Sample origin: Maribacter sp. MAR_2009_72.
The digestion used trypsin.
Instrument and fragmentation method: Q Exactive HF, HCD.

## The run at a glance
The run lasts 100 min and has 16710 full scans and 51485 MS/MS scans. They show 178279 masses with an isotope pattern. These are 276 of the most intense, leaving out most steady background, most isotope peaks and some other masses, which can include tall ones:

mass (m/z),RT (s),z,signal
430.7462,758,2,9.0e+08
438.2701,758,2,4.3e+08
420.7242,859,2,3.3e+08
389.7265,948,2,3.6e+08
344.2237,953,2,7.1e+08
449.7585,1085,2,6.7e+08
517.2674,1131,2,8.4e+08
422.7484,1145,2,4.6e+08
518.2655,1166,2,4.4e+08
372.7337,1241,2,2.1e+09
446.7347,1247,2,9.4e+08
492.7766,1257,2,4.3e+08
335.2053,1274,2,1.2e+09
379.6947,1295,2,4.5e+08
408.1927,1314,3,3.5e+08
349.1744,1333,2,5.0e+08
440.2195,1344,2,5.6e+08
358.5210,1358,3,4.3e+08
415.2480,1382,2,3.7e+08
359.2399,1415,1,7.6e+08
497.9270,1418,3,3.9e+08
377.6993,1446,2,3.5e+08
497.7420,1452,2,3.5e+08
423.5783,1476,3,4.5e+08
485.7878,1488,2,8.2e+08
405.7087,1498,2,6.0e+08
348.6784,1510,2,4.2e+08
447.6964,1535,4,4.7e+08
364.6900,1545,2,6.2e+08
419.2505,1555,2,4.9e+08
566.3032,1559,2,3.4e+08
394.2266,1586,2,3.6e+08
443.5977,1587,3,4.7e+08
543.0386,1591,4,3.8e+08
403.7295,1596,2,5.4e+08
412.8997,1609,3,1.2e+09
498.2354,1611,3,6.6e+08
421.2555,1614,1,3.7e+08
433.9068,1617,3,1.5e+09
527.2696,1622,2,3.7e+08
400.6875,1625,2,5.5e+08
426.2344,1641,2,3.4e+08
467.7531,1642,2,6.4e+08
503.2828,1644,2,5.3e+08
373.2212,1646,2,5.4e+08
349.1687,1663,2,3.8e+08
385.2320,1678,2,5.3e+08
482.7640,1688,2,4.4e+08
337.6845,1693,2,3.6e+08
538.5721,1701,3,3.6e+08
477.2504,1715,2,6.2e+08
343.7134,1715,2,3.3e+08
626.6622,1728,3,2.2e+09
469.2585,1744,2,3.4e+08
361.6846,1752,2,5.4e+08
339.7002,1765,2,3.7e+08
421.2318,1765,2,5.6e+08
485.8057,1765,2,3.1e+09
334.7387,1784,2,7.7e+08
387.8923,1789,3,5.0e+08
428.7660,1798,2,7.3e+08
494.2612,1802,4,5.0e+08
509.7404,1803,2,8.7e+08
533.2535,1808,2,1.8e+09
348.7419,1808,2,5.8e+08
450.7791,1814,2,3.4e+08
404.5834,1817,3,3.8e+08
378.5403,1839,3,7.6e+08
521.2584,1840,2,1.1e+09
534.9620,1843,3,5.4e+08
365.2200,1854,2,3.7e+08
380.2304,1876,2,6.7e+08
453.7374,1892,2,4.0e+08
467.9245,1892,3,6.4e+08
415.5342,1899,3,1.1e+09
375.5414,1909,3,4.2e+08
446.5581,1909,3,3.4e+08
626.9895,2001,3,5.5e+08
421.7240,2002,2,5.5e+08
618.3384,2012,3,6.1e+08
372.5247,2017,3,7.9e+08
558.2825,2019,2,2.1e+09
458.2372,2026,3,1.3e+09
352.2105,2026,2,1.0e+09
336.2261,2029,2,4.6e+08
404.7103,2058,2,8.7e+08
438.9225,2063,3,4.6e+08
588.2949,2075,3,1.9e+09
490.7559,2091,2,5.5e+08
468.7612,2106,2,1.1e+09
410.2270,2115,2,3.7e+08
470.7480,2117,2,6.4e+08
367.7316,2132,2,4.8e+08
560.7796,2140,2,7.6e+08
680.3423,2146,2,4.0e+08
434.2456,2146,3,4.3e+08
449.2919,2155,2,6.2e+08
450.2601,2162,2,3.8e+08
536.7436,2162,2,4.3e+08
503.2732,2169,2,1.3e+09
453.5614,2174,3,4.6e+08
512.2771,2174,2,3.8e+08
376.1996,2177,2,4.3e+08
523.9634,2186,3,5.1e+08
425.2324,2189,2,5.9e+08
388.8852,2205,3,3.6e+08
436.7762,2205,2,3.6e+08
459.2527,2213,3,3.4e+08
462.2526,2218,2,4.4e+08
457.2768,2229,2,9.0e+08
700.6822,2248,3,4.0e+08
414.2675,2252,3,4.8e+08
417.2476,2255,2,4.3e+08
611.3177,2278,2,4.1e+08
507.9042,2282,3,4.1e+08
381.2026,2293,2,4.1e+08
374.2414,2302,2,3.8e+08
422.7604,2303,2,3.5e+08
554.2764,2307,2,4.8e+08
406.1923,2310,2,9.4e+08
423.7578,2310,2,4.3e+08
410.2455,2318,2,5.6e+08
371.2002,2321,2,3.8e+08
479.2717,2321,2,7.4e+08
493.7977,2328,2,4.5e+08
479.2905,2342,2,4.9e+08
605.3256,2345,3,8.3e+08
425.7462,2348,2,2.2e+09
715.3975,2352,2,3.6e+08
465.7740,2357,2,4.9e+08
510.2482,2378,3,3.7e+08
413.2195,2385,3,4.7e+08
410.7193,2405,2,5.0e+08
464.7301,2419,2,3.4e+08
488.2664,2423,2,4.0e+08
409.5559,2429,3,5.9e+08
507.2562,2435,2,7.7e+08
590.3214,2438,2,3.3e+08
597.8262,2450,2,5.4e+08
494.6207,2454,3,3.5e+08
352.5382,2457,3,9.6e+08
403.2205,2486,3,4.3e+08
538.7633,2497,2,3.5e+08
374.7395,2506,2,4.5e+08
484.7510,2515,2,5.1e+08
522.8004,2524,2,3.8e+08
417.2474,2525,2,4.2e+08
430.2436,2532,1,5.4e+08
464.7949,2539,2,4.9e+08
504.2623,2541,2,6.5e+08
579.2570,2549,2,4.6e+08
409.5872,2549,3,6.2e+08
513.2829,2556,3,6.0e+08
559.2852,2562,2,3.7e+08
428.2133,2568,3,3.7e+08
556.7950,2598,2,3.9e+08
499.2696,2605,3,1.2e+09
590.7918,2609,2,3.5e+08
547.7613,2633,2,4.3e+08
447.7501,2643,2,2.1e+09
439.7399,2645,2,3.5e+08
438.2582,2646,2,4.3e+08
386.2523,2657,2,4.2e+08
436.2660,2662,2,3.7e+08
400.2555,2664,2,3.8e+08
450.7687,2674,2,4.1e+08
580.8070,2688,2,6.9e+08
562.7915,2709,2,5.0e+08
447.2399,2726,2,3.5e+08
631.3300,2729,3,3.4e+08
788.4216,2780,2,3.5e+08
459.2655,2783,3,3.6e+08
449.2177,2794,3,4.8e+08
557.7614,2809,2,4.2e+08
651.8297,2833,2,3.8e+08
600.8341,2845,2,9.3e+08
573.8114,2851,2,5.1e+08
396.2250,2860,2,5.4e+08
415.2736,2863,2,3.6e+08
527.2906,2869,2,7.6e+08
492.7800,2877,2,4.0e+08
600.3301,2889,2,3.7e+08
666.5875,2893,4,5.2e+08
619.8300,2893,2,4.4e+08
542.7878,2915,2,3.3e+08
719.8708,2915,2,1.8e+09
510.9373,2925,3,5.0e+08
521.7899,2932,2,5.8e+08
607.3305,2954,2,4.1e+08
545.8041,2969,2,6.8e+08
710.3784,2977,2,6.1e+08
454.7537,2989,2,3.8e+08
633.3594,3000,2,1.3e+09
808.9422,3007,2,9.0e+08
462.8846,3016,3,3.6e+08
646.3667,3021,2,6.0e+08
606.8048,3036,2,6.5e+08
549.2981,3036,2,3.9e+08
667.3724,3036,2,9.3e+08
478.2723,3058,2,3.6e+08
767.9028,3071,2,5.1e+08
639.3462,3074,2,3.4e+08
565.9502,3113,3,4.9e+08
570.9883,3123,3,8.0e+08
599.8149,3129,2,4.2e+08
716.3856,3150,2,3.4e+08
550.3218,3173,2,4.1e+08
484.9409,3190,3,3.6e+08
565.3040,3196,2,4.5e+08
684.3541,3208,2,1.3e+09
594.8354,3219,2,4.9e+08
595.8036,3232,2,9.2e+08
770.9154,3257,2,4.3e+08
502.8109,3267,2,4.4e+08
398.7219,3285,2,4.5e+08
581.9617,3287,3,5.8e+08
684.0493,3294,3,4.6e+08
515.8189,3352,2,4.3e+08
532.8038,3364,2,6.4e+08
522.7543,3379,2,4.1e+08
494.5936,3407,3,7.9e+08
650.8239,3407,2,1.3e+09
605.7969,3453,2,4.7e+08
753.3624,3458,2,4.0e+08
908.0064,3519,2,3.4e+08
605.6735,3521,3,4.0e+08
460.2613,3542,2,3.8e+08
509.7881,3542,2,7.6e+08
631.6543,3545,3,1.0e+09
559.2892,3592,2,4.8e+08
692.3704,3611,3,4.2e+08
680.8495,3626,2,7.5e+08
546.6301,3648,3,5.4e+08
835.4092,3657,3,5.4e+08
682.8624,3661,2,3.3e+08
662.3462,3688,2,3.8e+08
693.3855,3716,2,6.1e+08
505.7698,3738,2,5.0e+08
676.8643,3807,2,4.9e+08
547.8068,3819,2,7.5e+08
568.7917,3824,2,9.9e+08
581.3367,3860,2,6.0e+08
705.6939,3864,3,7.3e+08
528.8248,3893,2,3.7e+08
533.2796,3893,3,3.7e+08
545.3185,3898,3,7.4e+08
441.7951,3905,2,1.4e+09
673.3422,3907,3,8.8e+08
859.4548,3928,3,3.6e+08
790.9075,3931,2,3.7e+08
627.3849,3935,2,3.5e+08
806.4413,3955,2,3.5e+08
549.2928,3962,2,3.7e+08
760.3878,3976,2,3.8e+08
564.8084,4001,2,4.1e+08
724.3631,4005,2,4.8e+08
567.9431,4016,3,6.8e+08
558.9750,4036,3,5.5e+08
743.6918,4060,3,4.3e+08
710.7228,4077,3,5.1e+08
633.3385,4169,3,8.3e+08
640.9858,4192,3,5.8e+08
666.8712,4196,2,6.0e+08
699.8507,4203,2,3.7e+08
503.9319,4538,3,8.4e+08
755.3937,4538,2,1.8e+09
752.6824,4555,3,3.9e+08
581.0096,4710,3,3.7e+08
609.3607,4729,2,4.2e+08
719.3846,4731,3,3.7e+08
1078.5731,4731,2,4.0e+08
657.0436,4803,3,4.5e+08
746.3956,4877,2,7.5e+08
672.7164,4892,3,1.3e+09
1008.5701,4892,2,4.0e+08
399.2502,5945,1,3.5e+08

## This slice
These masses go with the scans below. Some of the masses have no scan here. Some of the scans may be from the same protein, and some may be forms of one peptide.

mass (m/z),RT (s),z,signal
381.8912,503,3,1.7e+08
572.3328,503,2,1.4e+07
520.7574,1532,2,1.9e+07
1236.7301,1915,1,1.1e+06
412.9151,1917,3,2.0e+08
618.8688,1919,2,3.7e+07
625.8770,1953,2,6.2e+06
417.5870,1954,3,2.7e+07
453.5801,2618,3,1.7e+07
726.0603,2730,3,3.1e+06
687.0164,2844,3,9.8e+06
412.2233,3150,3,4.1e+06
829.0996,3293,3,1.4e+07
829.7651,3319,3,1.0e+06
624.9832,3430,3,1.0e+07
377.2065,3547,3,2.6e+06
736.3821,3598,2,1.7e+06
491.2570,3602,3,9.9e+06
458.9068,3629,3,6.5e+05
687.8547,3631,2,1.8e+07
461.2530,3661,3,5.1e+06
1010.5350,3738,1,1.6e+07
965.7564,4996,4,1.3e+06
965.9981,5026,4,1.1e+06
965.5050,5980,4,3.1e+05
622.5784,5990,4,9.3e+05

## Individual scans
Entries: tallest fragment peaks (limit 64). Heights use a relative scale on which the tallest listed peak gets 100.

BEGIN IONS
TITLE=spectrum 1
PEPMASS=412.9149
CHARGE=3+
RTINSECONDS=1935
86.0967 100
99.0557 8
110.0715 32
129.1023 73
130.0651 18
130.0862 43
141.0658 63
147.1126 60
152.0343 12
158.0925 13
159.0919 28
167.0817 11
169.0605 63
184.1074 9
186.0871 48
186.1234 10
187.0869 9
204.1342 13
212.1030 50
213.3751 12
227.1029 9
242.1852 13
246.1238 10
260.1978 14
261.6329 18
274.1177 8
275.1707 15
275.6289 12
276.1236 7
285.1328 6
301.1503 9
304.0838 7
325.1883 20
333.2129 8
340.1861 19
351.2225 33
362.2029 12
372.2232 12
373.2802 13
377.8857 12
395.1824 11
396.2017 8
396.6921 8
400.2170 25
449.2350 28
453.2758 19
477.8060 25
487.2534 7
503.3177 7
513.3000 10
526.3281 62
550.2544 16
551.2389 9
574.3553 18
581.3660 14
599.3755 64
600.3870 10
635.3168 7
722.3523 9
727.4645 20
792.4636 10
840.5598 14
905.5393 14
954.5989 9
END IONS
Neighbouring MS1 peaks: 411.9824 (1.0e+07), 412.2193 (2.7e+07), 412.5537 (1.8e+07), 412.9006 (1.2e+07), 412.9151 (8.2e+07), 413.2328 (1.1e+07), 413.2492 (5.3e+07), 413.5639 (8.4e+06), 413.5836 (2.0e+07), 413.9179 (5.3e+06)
Best match: ANPNLKPELLK (very high)
Fragment matches:
  86.0967 imm L/I
  129.1023 y1-H2O
  599.3755 y5
  169.0605 b2-NH3
  526.3281 y9(2+)
  147.1126 y1
  212.1030 NP internal
  186.0871 b2
  130.0862 y1-NH3
  351.2225 y9(3+)
  477.8060 y8(2+)
  727.4645 y6
  325.1883 PNL internal
  340.1861 PEL internal
  260.1978 y2
  840.5598 y7
  581.3660 y5-H2O
  158.0925 a2
  242.1852 y2-H2O
  373.2802 y3
  227.1029 PE internal
  954.5989 y8
  184.1074 NP-CO internal
Likely co-fragmented peptide: KGDVISWSSAGK [z=3] - b2 186.1234, y2 204.1342, y3 275.1707, b3 301.1503, y4 362.2029, b4 400.2170, y5 449.2350, b5 513.3000, y6 635.3168

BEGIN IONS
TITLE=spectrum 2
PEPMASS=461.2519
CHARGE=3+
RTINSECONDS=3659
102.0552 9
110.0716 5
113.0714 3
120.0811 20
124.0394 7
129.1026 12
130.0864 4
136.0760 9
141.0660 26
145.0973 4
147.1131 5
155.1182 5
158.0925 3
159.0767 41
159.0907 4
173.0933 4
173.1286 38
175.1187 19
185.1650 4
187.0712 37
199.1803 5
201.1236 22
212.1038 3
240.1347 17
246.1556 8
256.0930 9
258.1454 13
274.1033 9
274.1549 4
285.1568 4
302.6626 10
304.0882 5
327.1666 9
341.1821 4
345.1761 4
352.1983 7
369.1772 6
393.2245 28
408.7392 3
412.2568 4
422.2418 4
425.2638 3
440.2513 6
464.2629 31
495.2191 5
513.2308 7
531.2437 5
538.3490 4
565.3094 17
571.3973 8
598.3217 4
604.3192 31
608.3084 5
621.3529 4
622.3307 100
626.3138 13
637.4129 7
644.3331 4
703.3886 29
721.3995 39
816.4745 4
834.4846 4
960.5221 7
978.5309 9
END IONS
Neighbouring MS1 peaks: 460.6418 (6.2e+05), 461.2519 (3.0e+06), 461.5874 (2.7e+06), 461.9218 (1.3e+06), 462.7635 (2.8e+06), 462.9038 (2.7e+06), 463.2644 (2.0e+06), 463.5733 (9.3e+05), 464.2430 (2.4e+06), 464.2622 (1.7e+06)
Best match: no confident match

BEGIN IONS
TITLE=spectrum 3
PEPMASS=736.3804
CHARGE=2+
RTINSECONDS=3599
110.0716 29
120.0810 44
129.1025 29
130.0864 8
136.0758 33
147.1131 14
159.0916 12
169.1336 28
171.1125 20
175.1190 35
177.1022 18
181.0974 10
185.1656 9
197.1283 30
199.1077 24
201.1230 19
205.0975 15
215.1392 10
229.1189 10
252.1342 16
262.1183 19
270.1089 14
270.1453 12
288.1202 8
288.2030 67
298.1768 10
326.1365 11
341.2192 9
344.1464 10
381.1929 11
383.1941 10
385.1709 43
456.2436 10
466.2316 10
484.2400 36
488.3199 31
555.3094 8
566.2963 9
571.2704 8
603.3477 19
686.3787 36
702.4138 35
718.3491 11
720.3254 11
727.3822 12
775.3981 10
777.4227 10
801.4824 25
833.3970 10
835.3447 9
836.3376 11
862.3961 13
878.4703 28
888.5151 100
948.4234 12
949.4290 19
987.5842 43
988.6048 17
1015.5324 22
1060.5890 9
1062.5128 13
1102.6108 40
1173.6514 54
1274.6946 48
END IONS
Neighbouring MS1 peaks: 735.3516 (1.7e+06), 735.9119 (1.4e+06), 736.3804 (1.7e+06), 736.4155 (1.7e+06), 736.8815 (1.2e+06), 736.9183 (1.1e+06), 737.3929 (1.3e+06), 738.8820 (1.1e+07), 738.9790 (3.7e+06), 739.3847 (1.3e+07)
Best match: EVDIHTLNFDIR (very high)
Fragment matches:
  288.2030 y2
  120.0810 imm F
  175.1190 y1
  110.0716 imm H
  878.4703 y7
  1015.5324 y8
  201.1230 a2
  727.3822 p-H2O(2+)
  326.1365 b3-H2O
  229.1189 b2
  777.4227 y6
  344.1464 b3
Likely co-fragmented peptide: VPTADVSVVDLTVR [z=2] - b2 197.1283, b3 298.1768, b5 484.2400, y4 488.3199, y5 603.3477, y6 702.4138, y7 801.4824, y8 888.5151, y9 987.5842, y10 1102.6108, y11 1173.6514, y12 1274.6946

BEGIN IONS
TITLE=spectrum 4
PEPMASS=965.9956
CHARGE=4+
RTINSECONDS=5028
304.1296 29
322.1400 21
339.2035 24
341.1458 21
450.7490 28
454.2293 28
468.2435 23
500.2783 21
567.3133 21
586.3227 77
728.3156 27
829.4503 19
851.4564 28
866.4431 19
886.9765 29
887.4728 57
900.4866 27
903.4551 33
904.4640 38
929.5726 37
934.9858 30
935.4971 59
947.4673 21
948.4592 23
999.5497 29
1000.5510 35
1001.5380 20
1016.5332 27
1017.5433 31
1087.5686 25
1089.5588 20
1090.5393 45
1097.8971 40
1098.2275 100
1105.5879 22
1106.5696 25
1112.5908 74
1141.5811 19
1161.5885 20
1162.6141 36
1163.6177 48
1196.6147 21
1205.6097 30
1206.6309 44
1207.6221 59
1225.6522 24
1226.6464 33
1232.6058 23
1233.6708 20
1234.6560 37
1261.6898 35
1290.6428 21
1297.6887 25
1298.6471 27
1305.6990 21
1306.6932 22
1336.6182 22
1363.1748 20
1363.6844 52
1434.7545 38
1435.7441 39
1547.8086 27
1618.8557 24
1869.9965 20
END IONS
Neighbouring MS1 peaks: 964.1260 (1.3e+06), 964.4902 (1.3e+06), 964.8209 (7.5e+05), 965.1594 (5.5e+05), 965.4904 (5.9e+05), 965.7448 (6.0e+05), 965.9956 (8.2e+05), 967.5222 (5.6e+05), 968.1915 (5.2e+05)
Best match: LGIDLKDIDEIASSVSGN(deam)VQADPSYENVESIINILK with an M+1 precursor (very low); LGIDLKDIDEIASSVSGNVQADPSYENVESIINILK with an M+2 precursor (very low); LGIDLKDIDEIASSVSGNVQADPSYEN(deam)VESIINILK with an M+1 precursor (very low)
Deamidation and a 13C precursor both add about 1 Da.
Fragment matches for the leading candidate:
  1112.5908 b10
  929.5726 y8
  1226.6464 b11 isotope
  1016.5332 y18(2+)
  1618.8557 y14
  1225.6522 b11
  1161.5885 b23-NH3(2+)

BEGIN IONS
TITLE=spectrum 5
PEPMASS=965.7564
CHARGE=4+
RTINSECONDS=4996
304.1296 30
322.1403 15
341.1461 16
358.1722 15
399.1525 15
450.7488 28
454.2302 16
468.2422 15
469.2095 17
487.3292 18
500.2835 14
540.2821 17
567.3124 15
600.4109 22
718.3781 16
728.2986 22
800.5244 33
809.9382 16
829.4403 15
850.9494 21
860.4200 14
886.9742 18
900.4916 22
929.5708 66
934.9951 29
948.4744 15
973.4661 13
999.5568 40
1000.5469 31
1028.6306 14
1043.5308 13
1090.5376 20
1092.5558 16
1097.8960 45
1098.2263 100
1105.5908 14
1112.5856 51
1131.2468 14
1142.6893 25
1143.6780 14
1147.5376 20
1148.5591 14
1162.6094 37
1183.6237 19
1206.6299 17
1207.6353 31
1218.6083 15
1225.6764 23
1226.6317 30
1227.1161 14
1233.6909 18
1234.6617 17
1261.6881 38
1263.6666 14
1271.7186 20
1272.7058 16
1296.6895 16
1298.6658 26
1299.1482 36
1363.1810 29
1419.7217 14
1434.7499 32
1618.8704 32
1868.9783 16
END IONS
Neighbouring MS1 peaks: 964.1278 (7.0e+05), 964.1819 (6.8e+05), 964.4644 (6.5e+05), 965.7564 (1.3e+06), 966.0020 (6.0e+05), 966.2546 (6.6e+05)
Best match: LGIDLKDIDEIASSVSGNVQADPSYENVESIINILK with an M+1 precursor (high)
Fragment matches:
  929.5708 y8
  1112.5856 b10
  800.5244 y7
  1618.8704 y14
  1207.6353 b11-H2O
  1142.6893 y10
  1225.6764 b11
  600.4109 y5
  1271.7186 y11
  487.3292 y4
  809.9382 y14(2+)
  1296.6895 b12
  358.1722 VSGN internal
  1028.6306 y9

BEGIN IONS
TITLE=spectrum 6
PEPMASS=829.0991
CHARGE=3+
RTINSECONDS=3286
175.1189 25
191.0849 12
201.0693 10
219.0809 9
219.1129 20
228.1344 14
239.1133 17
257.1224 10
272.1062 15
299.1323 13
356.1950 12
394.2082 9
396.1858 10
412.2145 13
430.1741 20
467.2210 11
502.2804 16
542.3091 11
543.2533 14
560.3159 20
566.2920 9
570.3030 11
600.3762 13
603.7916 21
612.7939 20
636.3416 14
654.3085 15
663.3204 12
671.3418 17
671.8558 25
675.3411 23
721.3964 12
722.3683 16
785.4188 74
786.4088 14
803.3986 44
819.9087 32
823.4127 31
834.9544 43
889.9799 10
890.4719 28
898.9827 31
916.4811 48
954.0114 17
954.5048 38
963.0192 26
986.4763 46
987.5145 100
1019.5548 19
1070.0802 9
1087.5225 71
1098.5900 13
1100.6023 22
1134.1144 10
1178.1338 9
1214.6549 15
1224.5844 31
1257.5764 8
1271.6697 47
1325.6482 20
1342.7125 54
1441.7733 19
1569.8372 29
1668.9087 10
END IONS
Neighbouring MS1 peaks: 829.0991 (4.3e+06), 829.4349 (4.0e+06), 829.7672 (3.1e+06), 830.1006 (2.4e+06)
Best match: MSAGTLQQVGAVAGNIAIQDEQKR (very high)
Fragment matches:
  987.5145 y8
  785.4188 y15(2+)
  1342.7125 y12
  916.4811 y7
  1271.6697 y11
  803.3986 y6
  834.9544 y16(2+)
  954.5048 y18-NH3(2+)
  898.9827 y17(2+)
  823.4127 p-NH3(3+)
  1569.8372 y15
  890.4719 y17-NH3(2+)
  963.0192 y18(2+)
  175.1189 y1
  671.8558 y12(2+)
  675.3411 y5
  1100.6023 y9
  560.3159 y4
  430.1741 b5-H2O
  1019.5548 y19(2+)
  1441.7733 y13
  954.0114 y18-H2O(2+)
  272.1062 b3-H2O
  1214.6549 y10
  636.3416 y11(2+)
  543.2533 b6-H2O
  228.1344 QV internal
  1098.5900 y21(2+)
  191.0849 a2
  721.3964 y13(2+)
  356.1950 QQV internal
  542.3091 y4-H2O
  889.9799 y17-H2O(2+)
  1668.9087 y16
  257.1224 QQ internal
  201.0693 b2-H2O
  1134.1144 y22(2+)
  219.0809 b2
  1070.0802 y20(2+)

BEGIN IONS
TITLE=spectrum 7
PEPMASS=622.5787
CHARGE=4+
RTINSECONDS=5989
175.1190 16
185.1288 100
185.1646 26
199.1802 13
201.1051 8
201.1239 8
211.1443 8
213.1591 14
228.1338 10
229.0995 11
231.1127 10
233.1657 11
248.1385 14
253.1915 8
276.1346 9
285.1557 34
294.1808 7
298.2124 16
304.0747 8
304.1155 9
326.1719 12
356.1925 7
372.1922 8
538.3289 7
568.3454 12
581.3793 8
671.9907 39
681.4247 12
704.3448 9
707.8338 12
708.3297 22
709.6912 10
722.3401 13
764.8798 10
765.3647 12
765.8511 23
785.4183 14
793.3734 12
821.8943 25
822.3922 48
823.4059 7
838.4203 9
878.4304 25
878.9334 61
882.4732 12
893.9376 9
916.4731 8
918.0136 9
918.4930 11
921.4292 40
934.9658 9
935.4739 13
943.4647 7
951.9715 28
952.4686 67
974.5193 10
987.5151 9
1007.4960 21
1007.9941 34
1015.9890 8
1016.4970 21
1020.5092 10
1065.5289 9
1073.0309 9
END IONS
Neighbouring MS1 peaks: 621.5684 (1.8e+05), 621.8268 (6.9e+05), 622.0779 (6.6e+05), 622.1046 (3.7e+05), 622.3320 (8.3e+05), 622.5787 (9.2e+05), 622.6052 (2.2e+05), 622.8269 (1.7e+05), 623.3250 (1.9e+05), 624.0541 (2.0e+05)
Best match: no confident match

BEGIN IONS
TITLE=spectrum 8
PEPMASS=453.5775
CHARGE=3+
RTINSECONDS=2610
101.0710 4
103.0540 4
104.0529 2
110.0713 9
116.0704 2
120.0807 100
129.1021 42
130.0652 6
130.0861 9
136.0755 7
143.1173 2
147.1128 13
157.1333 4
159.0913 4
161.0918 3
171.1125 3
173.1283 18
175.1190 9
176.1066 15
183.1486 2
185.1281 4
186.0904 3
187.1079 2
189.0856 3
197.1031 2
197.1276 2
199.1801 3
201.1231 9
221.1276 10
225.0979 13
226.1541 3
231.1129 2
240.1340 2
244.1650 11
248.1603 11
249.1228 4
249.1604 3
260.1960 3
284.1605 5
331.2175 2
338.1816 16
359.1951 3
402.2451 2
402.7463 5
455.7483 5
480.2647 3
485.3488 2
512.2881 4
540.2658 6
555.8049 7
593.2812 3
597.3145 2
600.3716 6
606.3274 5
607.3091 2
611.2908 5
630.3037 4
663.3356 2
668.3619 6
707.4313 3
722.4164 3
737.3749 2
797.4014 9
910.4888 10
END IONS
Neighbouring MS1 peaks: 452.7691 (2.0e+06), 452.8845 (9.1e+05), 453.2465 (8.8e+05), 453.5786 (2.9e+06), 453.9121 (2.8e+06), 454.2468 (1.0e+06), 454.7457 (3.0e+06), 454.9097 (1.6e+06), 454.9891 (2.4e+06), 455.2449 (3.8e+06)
Best match: FTSLLEKYETK (very high)
Fragment matches:
  120.0807 imm F
  129.1021 y1-H2O
  173.1283 SL-CO internal
  147.1128 y1
  248.1603 y2
  910.4888 y7
  221.1276 a2
  797.4014 y6
  201.1231 SL internal
  130.0861 y1-NH3
  555.8049 y9(2+)
  136.0755 imm Y
  540.2658 y4
  668.3619 y5
  455.7483 y7(2+)
  606.3274 y10(2+)
  512.2881 y8(2+)
  249.1228 b2
  161.0918 TS-CO internal
  359.1951 y3-H2O
  189.0856 TS internal
  231.1129 b2-H2O
  116.0704 y2-NH3(2+)

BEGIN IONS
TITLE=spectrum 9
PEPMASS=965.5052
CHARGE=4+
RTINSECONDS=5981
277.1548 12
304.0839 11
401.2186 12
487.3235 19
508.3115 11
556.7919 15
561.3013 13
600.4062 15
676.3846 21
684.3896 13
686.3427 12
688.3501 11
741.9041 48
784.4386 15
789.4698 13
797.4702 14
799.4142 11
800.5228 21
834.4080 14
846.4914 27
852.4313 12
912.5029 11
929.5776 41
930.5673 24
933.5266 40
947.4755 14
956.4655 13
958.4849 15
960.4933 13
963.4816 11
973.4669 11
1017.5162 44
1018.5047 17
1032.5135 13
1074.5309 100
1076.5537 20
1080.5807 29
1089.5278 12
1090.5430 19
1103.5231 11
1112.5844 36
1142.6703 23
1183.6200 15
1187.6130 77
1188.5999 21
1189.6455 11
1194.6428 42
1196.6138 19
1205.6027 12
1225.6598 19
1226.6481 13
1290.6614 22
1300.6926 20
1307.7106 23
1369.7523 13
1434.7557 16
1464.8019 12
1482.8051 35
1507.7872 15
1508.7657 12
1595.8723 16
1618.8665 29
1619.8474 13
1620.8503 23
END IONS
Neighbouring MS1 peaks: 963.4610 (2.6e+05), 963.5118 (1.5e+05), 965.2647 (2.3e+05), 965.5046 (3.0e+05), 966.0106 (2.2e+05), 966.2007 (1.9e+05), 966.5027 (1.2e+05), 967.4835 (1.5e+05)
Best match: LGIDLKDIDEIASSVSGNVQADPSYENVESIINILK (high)
Fragment matches:
  929.5776 y8
  1112.5844 b10
  1618.8665 y14
  1142.6703 y10
  800.5228 y7
  487.3235 y4
  1225.6598 b11
  1434.7557 y12
  958.4849 y17-NH3(2+)
  556.7919 b10(2+)
  600.4062 y5
Likely co-fragmented peptide: ITIIENILDKVDDLIIGGGMTYTFIK [z=3] - y4 508.3115, b6 684.3896, b7 797.4702, y10 1074.5309, y11 1187.6130, y12 1300.6926, b13 1482.8051

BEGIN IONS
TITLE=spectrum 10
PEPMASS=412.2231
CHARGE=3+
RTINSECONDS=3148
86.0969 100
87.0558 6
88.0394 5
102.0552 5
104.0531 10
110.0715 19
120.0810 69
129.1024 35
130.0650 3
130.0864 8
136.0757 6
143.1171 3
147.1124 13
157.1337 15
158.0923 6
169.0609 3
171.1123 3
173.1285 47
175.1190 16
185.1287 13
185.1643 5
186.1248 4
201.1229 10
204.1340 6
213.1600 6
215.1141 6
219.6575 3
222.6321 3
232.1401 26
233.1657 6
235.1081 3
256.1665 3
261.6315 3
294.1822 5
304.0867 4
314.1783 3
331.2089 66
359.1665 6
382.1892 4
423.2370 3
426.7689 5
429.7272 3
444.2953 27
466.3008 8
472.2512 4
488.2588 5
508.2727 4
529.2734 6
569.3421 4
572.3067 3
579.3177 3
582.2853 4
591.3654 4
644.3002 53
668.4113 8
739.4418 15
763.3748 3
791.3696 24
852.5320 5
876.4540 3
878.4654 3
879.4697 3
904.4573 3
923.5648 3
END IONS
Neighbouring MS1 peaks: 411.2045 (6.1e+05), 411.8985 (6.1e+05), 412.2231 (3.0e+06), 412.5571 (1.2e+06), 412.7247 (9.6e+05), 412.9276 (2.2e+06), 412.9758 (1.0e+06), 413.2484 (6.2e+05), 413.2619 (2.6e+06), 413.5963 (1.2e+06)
Best match: SRDIGDFLVGR (very high)
Fragment matches:
  86.0969 imm L/I
  120.0810 imm F
  331.2089 y3
  644.3002 b6
  444.2953 y4
  232.1401 y2
  791.3696 b7
  175.1190 y1
  215.1141 y2-NH3
  213.1600 LV internal
  529.2734 b5
  359.1665 b3
  158.0923 y1-NH3
  88.0394 imm D
  185.1643 LV-CO internal
  591.3654 y5
  472.2512 b4
  876.4540 a8
  904.4573 b8
  171.1123 IG internal
  763.3748 a7
  143.1171 IG-CO internal
Likely co-fragmented peptide: SLIALAVSHVVK [z=3] - y1 147.1124, b2 201.1229, y5 569.3421, y6 668.4113, y7 739.4418, y8 852.5320, y9 923.5648

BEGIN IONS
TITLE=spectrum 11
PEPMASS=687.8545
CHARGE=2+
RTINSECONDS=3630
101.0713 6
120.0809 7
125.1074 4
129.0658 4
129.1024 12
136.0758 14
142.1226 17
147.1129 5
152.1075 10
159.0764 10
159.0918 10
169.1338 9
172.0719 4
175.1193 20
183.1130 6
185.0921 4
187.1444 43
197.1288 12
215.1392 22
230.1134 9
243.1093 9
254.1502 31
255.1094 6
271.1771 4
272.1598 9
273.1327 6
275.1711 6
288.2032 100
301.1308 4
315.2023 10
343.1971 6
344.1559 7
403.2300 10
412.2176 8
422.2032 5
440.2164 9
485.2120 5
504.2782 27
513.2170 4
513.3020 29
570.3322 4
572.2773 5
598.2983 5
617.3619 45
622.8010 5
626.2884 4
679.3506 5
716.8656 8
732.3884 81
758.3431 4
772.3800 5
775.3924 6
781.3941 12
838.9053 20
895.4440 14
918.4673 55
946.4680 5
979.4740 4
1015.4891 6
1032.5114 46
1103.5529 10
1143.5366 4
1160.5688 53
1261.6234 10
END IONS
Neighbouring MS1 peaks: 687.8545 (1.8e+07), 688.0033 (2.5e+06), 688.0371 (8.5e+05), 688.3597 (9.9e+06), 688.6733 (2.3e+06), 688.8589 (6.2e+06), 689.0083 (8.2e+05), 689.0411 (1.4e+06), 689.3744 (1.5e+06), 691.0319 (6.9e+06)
Best match: LTGANWDITN(deam)LR (very high)
Fragment matches:
  288.2032 y2
  732.3884 y6
  918.4673 y7
  1160.5688 y10
  1032.5114 y8
  617.3619 y5
  187.1444 a2
  254.1502 b3-H2O
  504.2782 y4
  215.1392 b2
  175.1193 y1
  197.1288 b2-H2O
  159.0918 imm W
  1103.5529 y9
  159.0764 TG internal
  1261.6234 y11
  315.2023 a4
  403.2300 y3
  272.1598 b3
  230.1134 TGA internal
  243.1093 GAN internal
  440.2164 b5-NH3
  344.1559 TGAN internal
  1015.4891 y8-NH3
  343.1971 b4
  101.0713 GA-CO internal
  273.1327 NW-CO internal
  622.8010 y11-NH3(2+)
  572.2773 y10-NH3(2+)
  301.1308 NW internal
  129.0658 GA internal
  271.1771 y2-NH3
  626.2884 b6-NH3
  758.3431 b7
  1143.5366 y10-NH3

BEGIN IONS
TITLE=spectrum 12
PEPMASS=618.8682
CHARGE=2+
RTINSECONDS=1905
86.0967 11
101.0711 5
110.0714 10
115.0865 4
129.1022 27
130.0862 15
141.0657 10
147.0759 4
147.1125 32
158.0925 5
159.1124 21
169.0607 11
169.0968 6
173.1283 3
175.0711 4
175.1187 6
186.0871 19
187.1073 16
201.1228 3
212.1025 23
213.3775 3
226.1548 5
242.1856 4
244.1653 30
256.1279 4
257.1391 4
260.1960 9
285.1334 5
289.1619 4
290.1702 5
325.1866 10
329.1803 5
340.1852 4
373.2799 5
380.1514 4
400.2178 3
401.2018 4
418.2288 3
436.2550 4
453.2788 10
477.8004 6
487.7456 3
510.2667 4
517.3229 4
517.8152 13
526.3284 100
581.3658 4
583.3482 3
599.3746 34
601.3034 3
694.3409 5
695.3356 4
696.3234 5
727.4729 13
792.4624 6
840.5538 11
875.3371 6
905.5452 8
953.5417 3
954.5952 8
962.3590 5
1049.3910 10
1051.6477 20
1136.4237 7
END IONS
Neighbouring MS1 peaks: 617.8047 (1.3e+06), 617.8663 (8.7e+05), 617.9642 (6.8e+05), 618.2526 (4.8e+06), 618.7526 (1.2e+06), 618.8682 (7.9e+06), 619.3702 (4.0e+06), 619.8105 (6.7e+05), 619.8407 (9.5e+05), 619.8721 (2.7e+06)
The same neutral mass as scan 1, in a different charge state and at about the same time. Shared peaks include that scan's y2, y3, y5, y6, y7, y8, y8(2+) and y9(2+).
Best match: ANPNLKPELLK (very high)
Fragment matches:
  526.3284 y9(2+)
  599.3746 y5
  147.1125 y1
  129.1022 y1-H2O
  212.1025 NP internal
  1051.6477 y9
  186.0871 b2
  130.0862 y1-NH3
  517.8152 y9-NH3(2+)
  727.4729 y6
  86.0967 imm L/I
  169.0607 b2-NH3
  840.5538 y7
  325.1866 PNL internal
  453.2788 PNLK internal
  260.1960 y2
  954.5952 y8
  477.8004 y8(2+)
  373.2799 y3
  226.1548 KP internal
  158.0925 a2
  581.3658 y5-H2O
  510.2667 b5
  340.1852 PEL internal
  380.1514 b4-NH3
  517.3229 y9-H2O(2+)
  242.1856 y2-H2O
  583.3482 y10(2+)

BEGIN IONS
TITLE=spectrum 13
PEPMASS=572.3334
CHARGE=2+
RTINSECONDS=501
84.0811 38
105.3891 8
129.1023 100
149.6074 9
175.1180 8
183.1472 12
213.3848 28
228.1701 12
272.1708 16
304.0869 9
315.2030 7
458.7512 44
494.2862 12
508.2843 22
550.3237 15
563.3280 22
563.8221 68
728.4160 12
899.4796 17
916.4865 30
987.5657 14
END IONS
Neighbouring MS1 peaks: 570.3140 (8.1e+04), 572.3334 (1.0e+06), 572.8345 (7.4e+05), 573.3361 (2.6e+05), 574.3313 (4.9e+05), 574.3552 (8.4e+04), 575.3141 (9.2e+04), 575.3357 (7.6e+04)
Best match: KVSTGTAARPR (very high)
Fragment matches:
  563.8221 p-NH3(2+)
  458.7512 y9(2+)
  84.0811 imm K-NH3
  916.4865 y9
  563.3280 p-H2O(2+)
  508.2843 y10(2+)
  899.4796 y9-NH3
  272.1708 y2
  228.1701 b2
  728.4160 y7
  175.1180 y1
  315.2030 b3

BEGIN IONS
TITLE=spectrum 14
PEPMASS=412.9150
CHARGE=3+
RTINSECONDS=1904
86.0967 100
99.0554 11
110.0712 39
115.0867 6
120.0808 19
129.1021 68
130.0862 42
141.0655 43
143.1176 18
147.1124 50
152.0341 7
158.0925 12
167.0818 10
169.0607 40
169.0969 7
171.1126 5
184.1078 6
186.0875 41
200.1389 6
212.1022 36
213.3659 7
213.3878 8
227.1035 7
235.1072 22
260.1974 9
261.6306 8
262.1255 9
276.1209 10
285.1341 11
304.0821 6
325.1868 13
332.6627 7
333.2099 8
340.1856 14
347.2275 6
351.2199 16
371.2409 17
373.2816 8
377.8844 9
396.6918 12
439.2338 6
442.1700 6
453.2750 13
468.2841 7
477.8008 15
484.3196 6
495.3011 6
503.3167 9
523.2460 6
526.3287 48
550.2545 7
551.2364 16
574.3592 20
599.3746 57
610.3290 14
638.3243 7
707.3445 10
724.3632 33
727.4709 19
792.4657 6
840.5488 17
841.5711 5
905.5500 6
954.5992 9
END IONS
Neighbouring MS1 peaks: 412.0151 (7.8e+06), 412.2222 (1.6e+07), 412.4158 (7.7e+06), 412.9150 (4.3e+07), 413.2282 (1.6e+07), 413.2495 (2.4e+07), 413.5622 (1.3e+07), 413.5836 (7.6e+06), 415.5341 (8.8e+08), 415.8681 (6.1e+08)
The same precursor as scan 1. The peaks in common include that scan's y3, y5, y6, y7, y8, y8(2+), y9(2+) and y9(3+).
Best match: ANPNLKPELLK (very high)
Fragment matches:
  86.0967 imm L/I
  129.1021 y1-H2O
  599.3746 y5
  147.1124 y1
  526.3287 y9(2+)
  130.0862 y1-NH3
  186.0875 b2
  169.0607 b2-NH3
  212.1022 NP internal
  727.4709 y6
  840.5488 y7
  351.2199 y9(3+)
  477.8008 y8(2+)
  340.1856 PEL internal
  325.1868 PNL internal
  158.0925 a2
  954.5992 y8
  260.1974 y2
  373.2816 y3
  227.1035 PE internal
  468.2841 LKPE internal
  484.3196 y4-H2O
  184.1078 NP-CO internal

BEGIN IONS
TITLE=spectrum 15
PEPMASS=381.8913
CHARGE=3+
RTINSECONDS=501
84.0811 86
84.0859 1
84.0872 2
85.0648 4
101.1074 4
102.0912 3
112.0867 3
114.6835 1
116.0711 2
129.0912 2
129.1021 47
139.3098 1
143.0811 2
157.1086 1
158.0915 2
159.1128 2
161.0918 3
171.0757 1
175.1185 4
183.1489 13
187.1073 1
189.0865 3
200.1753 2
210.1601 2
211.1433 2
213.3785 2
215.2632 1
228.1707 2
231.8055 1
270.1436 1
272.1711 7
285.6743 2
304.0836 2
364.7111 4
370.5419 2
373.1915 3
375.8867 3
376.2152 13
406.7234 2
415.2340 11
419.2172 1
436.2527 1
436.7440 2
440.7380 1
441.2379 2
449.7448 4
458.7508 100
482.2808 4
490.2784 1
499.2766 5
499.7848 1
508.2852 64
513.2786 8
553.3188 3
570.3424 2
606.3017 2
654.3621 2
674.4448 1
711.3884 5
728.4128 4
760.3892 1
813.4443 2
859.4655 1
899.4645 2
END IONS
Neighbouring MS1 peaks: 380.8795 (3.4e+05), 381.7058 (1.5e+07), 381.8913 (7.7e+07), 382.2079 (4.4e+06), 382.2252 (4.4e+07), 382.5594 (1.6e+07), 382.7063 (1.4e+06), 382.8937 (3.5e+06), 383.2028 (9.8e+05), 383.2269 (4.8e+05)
The same neutral mass as scan 13, at another charge and at about the same time. Recurring here: that scan's b2, y1, y2, y7, y9(2+) and y10(2+).
Best match: KVSTGTAARPR (very high)
Fragment matches:
  458.7508 y9(2+)
  84.0811 imm K-NH3
  508.2852 y10(2+)
  376.2152 p-NH3(3+)
  415.2340 y8(2+)
  272.1711 y2
  499.2766 y10-H2O(2+)
  711.3884 y7-NH3
  449.7448 y9-H2O(2+)
  364.7111 y7(2+)
  482.2808 y4-NH3
  175.1185 y1
  728.4128 y7
  101.1074 a1
  112.0867 imm R-NH3
  161.0918 ST-CO internal
  375.8867 p-H2O(3+)
  189.0865 ST internal
  553.3188 y5-NH3
  143.0811 AA internal
  570.3424 y5
  210.1601 b2-H2O
  211.1433 b2-NH3
  899.4645 y9-NH3
  285.6743 y5(2+)
  406.7234 y8-NH3(2+)
  228.1707 b2
  654.3621 y6-NH3
  158.0915 y1-NH3
  159.1128 VS-CO internal
  200.1753 a2
  187.1073 VS internal
  157.1086 y1-H2O
  171.0757 ST-H2O internal

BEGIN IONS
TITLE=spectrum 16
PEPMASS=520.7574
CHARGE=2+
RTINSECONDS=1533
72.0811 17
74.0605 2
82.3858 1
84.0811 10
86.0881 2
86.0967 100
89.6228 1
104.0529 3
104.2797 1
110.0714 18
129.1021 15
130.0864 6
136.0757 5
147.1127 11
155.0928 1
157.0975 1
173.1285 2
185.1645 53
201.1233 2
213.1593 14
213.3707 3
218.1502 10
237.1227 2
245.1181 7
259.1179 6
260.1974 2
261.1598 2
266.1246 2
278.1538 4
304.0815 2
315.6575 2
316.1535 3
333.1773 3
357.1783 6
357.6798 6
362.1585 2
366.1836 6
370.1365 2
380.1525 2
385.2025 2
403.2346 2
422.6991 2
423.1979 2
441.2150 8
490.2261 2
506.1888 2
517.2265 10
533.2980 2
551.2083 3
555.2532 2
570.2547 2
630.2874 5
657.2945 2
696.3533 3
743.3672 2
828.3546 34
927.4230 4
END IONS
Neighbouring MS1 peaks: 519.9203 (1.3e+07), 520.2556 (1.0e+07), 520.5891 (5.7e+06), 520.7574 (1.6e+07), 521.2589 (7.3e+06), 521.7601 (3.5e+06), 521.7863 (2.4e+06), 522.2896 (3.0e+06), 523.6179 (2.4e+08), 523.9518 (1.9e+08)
Best match: IVGNSEYMK (very high)
Fragment matches:
  86.0967 imm L/I
  185.1645 a2
  828.3546 y7
  72.0811 imm V
  129.1021 y1-H2O
  213.1593 b2
  147.1127 y1
  84.0811 imm K-NH3
  441.2150 y3
  130.0864 y1-NH3
  136.0757 imm Y
  927.4230 y8
  278.1538 y2
  104.0529 imm M
  570.2547 y4
  657.2945 y5
  157.0975 VG internal

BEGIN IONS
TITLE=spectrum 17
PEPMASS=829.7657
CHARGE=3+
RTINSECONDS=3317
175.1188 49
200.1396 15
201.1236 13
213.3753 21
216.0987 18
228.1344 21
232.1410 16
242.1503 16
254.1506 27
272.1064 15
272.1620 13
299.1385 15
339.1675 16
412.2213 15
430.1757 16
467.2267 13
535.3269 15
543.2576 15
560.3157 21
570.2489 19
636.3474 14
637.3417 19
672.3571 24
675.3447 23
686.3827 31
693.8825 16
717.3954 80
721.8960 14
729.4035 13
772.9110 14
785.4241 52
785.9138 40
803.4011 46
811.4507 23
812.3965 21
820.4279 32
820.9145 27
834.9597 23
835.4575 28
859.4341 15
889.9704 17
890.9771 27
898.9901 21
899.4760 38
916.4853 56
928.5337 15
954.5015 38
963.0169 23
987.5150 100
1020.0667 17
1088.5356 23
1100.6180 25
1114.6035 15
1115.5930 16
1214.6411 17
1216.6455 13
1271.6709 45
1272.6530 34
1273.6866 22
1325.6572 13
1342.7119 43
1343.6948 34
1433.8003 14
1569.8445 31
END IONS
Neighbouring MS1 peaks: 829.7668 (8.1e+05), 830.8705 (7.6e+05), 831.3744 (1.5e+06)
Best match: MSAGTLQQVGAVAGNIAIQDEQKR with an M+2 precursor (high)
Fragment matches:
  987.5150 y8
  916.4853 y7
  785.4241 y15(2+)
  175.1188 y1
  803.4011 y6
  1271.6709 y11
  1342.7119 y12
  899.4760 y7-NH3
  954.5015 y18-NH3(2+)
  1569.8445 y15
  835.4575 y16(2+) isotope
  254.1506 GTL-H2O internal
  1100.6180 y9
  675.3447 y5
  963.0169 y18(2+)
  834.9597 y16(2+)
  228.1344 QV internal
  560.3157 y4
  898.9901 y17(2+)
  216.0987 SAG internal
  889.9704 y17-H2O(2+)
  1214.6411 b13
  430.1757 b5-H2O
  242.1503 LQ internal
  272.1064 b3-H2O
  543.2576 b6-H2O
  200.1396 QV-CO internal
  636.3474 y11(2+)
  272.1620 GTL internal

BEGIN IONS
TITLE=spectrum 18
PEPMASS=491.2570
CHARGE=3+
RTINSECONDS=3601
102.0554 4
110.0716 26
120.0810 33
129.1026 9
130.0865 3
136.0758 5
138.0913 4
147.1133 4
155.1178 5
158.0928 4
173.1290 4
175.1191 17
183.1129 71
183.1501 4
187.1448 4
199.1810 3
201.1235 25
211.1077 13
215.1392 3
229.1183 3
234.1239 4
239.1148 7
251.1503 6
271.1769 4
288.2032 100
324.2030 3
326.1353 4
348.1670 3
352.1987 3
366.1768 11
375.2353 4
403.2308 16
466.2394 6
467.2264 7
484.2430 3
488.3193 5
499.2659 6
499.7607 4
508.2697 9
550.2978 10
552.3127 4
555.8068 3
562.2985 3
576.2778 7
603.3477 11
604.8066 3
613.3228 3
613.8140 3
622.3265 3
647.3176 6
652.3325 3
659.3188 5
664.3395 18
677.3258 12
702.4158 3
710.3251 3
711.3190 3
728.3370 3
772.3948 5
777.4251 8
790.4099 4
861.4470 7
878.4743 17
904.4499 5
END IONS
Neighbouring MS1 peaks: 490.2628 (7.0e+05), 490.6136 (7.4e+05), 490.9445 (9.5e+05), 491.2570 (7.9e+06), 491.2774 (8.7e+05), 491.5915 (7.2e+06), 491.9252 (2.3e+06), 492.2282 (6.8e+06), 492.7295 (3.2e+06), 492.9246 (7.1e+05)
The same neutral mass as scan 3, in a different charge state and at about the same time. Recurring here: scan 3's b2, y1, y2, y6 and y7.
Best match: EVDIHTLNFDIR (very high)
Fragment matches:
  288.2032 y2
  120.0810 imm F
  110.0716 imm H
  201.1235 a2
  664.3395 y5
  878.4743 y7
  175.1191 y1
  403.2308 y3
  211.1077 b2-H2O
  677.3258 b6-H2O
  366.1768 DIH internal
  550.2978 y4
  508.2697 y8(2+)
  777.4251 y6
  467.2264 DIHT internal
  861.4470 y7-NH3
  576.2778 b5-H2O
  239.1148 HT internal
  251.1503 IH internal
  647.3176 y5-NH3
  499.2659 y8-H2O(2+)
  466.2394 HTLN internal
  904.4499 b8-H2O
  499.7607 y8-NH3(2+)
  102.0554 a1
  187.1448 TL-CO internal
  326.1353 b3-H2O
  158.0928 y1-NH3
  271.1769 y2-NH3
  790.4099 b7-H2O
  229.1183 b2
  613.3228 y10-H2O(2+)
  352.1987 IHT internal
  622.3265 y10(2+)
  215.1392 TL internal
  555.8068 y9-H2O(2+)
  613.8140 y10-NH3(2+)

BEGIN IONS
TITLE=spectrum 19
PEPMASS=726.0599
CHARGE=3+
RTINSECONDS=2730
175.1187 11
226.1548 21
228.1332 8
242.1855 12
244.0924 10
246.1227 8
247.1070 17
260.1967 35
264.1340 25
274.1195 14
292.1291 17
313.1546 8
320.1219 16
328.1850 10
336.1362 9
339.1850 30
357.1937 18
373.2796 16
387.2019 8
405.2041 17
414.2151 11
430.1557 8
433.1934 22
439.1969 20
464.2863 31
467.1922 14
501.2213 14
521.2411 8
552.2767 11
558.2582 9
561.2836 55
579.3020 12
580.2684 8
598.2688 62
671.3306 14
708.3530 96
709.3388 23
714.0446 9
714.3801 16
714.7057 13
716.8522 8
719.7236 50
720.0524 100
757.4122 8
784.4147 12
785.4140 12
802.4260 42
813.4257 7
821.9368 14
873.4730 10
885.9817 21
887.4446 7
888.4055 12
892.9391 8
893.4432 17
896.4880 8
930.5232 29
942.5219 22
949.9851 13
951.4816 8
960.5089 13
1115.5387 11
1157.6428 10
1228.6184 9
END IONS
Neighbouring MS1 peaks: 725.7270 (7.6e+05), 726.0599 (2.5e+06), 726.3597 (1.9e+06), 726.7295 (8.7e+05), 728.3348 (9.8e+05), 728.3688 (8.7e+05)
Best match: QYLKENELNIKNEADLIK with an M+1 precursor (very high)
Fragment matches:
  720.0524 p-NH3(3+)
  719.7236 p-H2O(3+)
  802.4260 y7
  260.1967 y2
  930.5232 y8
  264.1340 a2
  942.5219 y16(2+)
  885.9817 y15(2+)
  292.1291 b2
  893.4432 b15-NH3(2+)
  373.2796 y3
  821.9368 y14(2+)
  274.1195 b2-H2O
  949.9851 b16-NH3(2+)
  242.1855 y2-H2O
  785.4140 y7-H2O isotope
  888.4055 b7-NH3
  784.4147 y7-H2O
  1115.5387 b9-NH3
  1157.6428 y10
  244.0924 EN internal
  1228.6184 b10-NH3
  892.9391 b15-H2O(2+)
  228.1332 LN internal
  430.1557 NEAD internal
  757.4122 y13(2+)
  387.2019 b3-H2O
  813.4257 y14-NH3(2+)

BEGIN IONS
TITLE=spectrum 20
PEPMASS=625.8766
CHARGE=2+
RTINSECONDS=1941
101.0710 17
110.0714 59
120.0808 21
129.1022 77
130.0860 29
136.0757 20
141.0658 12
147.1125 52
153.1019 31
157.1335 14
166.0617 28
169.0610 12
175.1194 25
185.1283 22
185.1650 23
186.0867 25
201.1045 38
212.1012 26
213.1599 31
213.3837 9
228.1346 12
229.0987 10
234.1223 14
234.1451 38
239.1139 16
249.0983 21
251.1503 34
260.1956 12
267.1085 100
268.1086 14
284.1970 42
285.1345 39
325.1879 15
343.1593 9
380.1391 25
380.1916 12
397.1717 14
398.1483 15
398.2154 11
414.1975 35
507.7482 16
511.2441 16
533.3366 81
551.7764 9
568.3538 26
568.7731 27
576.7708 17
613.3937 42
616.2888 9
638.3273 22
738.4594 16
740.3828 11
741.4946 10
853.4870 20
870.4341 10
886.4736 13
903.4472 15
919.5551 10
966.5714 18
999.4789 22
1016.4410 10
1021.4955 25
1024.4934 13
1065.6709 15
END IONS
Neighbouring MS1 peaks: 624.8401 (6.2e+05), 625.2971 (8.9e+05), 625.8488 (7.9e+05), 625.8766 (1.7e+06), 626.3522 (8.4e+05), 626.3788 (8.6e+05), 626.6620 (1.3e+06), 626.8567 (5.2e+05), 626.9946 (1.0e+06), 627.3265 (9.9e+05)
Compared with scan 14, the neutral mass is about 14.02 Da heavier. Recurring here: that scan's b2, y1 and y2. Shifted by that mass, divided by the ion's charge: scan 14's y5 to 613.3937, y6 to 741.4946, y9(2+) to 533.3366.
Best match: ANPNLKPE(me)LLK (high)
Fragment matches:
  533.3366 y9(2+)
  129.1022 y1-H2O
  147.1125 y1
  613.3937 y5
  130.0860 y1-NH3
  186.0867 b2
  1065.6709 y9
  260.1956 y2
  169.0610 b2-NH3
  741.4946 y6

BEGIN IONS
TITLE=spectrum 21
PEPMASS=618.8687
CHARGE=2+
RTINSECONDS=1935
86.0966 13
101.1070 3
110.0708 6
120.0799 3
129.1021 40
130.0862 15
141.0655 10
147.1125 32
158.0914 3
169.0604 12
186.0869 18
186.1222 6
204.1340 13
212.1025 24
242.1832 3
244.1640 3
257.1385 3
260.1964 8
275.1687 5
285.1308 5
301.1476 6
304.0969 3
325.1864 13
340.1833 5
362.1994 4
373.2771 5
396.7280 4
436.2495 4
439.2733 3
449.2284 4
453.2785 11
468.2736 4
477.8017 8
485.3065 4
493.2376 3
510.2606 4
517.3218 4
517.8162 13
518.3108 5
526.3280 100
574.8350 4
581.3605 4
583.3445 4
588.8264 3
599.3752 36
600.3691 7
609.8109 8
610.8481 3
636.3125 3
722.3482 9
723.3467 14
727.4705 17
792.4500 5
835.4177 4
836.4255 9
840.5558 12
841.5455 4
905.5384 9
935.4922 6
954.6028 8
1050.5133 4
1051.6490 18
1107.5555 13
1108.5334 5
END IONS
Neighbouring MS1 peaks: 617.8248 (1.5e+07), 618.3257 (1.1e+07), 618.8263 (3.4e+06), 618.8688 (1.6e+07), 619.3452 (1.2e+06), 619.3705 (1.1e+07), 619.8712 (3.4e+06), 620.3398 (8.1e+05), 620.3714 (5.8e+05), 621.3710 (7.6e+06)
The same neutral mass as scan 1, at another charge and at about the same time. The peaks in common include scan 1's y2, y3, y5, y6, y7, y8, y8(2+) and y9(2+).
Best match: ANPNLKPELLK (very high)
Fragment matches:
  526.3280 y9(2+)
  129.1021 y1-H2O
  599.3752 y5
  147.1125 y1
  212.1025 NP internal
  186.0869 b2
  1051.6490 y9
  727.4705 y6
  130.0862 y1-NH3
  86.0966 imm L/I
  325.1864 PNL internal
  517.8162 y9-NH3(2+)
  840.5558 y7
  169.0604 b2-NH3
  453.2785 PNLK internal
  260.1964 y2
  954.6028 y8
  477.8017 y8(2+)
  373.2771 y3
  340.1833 PEL internal
  581.3605 y5-H2O
  574.8350 y10-NH3(2+)
  510.2606 b5
  517.3218 y9-H2O(2+)
  583.3445 y10(2+)
  158.0914 a2
  101.1070 imm K
  493.2376 b5-NH3

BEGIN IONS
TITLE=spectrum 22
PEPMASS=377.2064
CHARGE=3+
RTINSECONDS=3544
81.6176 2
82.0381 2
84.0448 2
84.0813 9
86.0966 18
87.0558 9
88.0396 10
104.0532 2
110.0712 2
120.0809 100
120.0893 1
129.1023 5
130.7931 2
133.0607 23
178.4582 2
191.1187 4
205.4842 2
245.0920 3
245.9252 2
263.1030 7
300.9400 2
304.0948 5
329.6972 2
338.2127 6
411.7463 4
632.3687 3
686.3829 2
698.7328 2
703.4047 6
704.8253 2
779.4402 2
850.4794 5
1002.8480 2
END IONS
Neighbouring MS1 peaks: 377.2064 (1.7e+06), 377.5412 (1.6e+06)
Best match: KKDFLAFFN (very high)
Fragment matches:
  120.0809 imm F
  133.0607 y1
  86.0966 imm L/I
  88.0396 imm D
  87.0558 imm N
  84.0813 imm K-NH3
  263.1030 y2-NH3
  703.4047 b6
  129.1023 b2(2+)
  850.4794 b7
  632.3687 b5
  686.3829 b6-NH3

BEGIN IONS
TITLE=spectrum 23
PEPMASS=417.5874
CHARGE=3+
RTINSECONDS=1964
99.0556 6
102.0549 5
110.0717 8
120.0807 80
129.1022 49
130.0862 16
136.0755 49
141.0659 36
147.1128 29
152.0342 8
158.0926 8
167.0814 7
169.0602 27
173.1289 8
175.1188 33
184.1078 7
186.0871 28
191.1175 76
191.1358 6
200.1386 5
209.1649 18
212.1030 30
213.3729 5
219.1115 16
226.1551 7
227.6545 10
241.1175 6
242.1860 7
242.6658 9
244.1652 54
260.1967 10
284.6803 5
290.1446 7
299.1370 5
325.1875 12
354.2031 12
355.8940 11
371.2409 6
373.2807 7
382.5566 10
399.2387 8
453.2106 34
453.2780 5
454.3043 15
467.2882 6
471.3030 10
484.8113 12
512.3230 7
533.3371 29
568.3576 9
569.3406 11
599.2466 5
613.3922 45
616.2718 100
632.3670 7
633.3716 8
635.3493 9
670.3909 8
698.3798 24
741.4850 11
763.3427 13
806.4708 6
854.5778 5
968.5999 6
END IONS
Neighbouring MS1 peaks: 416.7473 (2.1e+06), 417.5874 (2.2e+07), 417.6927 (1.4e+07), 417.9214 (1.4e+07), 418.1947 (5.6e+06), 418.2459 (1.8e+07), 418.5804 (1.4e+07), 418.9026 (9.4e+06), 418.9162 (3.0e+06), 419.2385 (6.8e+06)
The same neutral mass as scan 20, at another charge and at about the same time. The peaks in common include scan 20's b2, y1, y2, y5, y6 and y9(2+).
Best match: ANPNLKPE(me)LLK (high)
Fragment matches:
  129.1022 y1-H2O
  613.3922 y5
  533.3371 y9(2+)
  147.1128 y1
  186.0871 b2
  169.0602 b2-NH3
  130.0862 y1-NH3
  325.1875 PNL internal
  484.8113 y8(2+)
  354.2031 PE(me)L internal
  355.8940 y9(3+)
  741.4850 y6
  260.1967 y2
  158.0926 a2
  373.2807 y3
  242.1860 y2-H2O
  467.2882 PE(me)LL internal
  854.5778 y7
  453.2780 PNLK internal

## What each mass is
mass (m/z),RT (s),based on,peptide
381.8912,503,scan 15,KVSTGTAARPR
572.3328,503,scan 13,KVSTGTAARPR
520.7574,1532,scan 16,IVGNSEYMK
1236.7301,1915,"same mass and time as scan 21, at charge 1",ANPNLKPELLK
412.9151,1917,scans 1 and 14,ANPNLKPELLK
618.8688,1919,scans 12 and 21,ANPNLKPELLK
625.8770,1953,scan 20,ANPNLKPE(me)LLK
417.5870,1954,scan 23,ANPNLKPE(me)LLK
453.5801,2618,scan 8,FTSLLEKYETK
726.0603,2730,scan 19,QYLKENELNIKNEADLIK with an M+1 precursor
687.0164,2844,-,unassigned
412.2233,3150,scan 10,SRDIGDFLVGR
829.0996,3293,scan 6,MSAGTLQQVGAVAGNIAIQDEQKR
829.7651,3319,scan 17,MSAGTLQQVGAVAGNIAIQDEQKR with an M+2 precursor
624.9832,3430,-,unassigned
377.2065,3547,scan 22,KKDFLAFFN
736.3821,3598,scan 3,EVDIHTLNFDIR
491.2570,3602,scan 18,EVDIHTLNFDIR
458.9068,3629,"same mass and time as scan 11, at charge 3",LTGANWDITN(deam)LR
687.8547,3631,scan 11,LTGANWDITN(deam)LR
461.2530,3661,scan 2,unassigned
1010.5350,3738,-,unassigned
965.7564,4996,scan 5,LGIDLKDIDEIASSVSGNVQADPSYENVESIINILK with an M+1 precursor
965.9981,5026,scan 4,LGIDLKDIDEIASSVSGN(deam)VQADPSYENVESIINILK with an M+1 precursor (only a guess)
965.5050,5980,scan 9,LGIDLKDIDEIASSVSGNVQADPSYENVESIINILK
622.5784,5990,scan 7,unassigned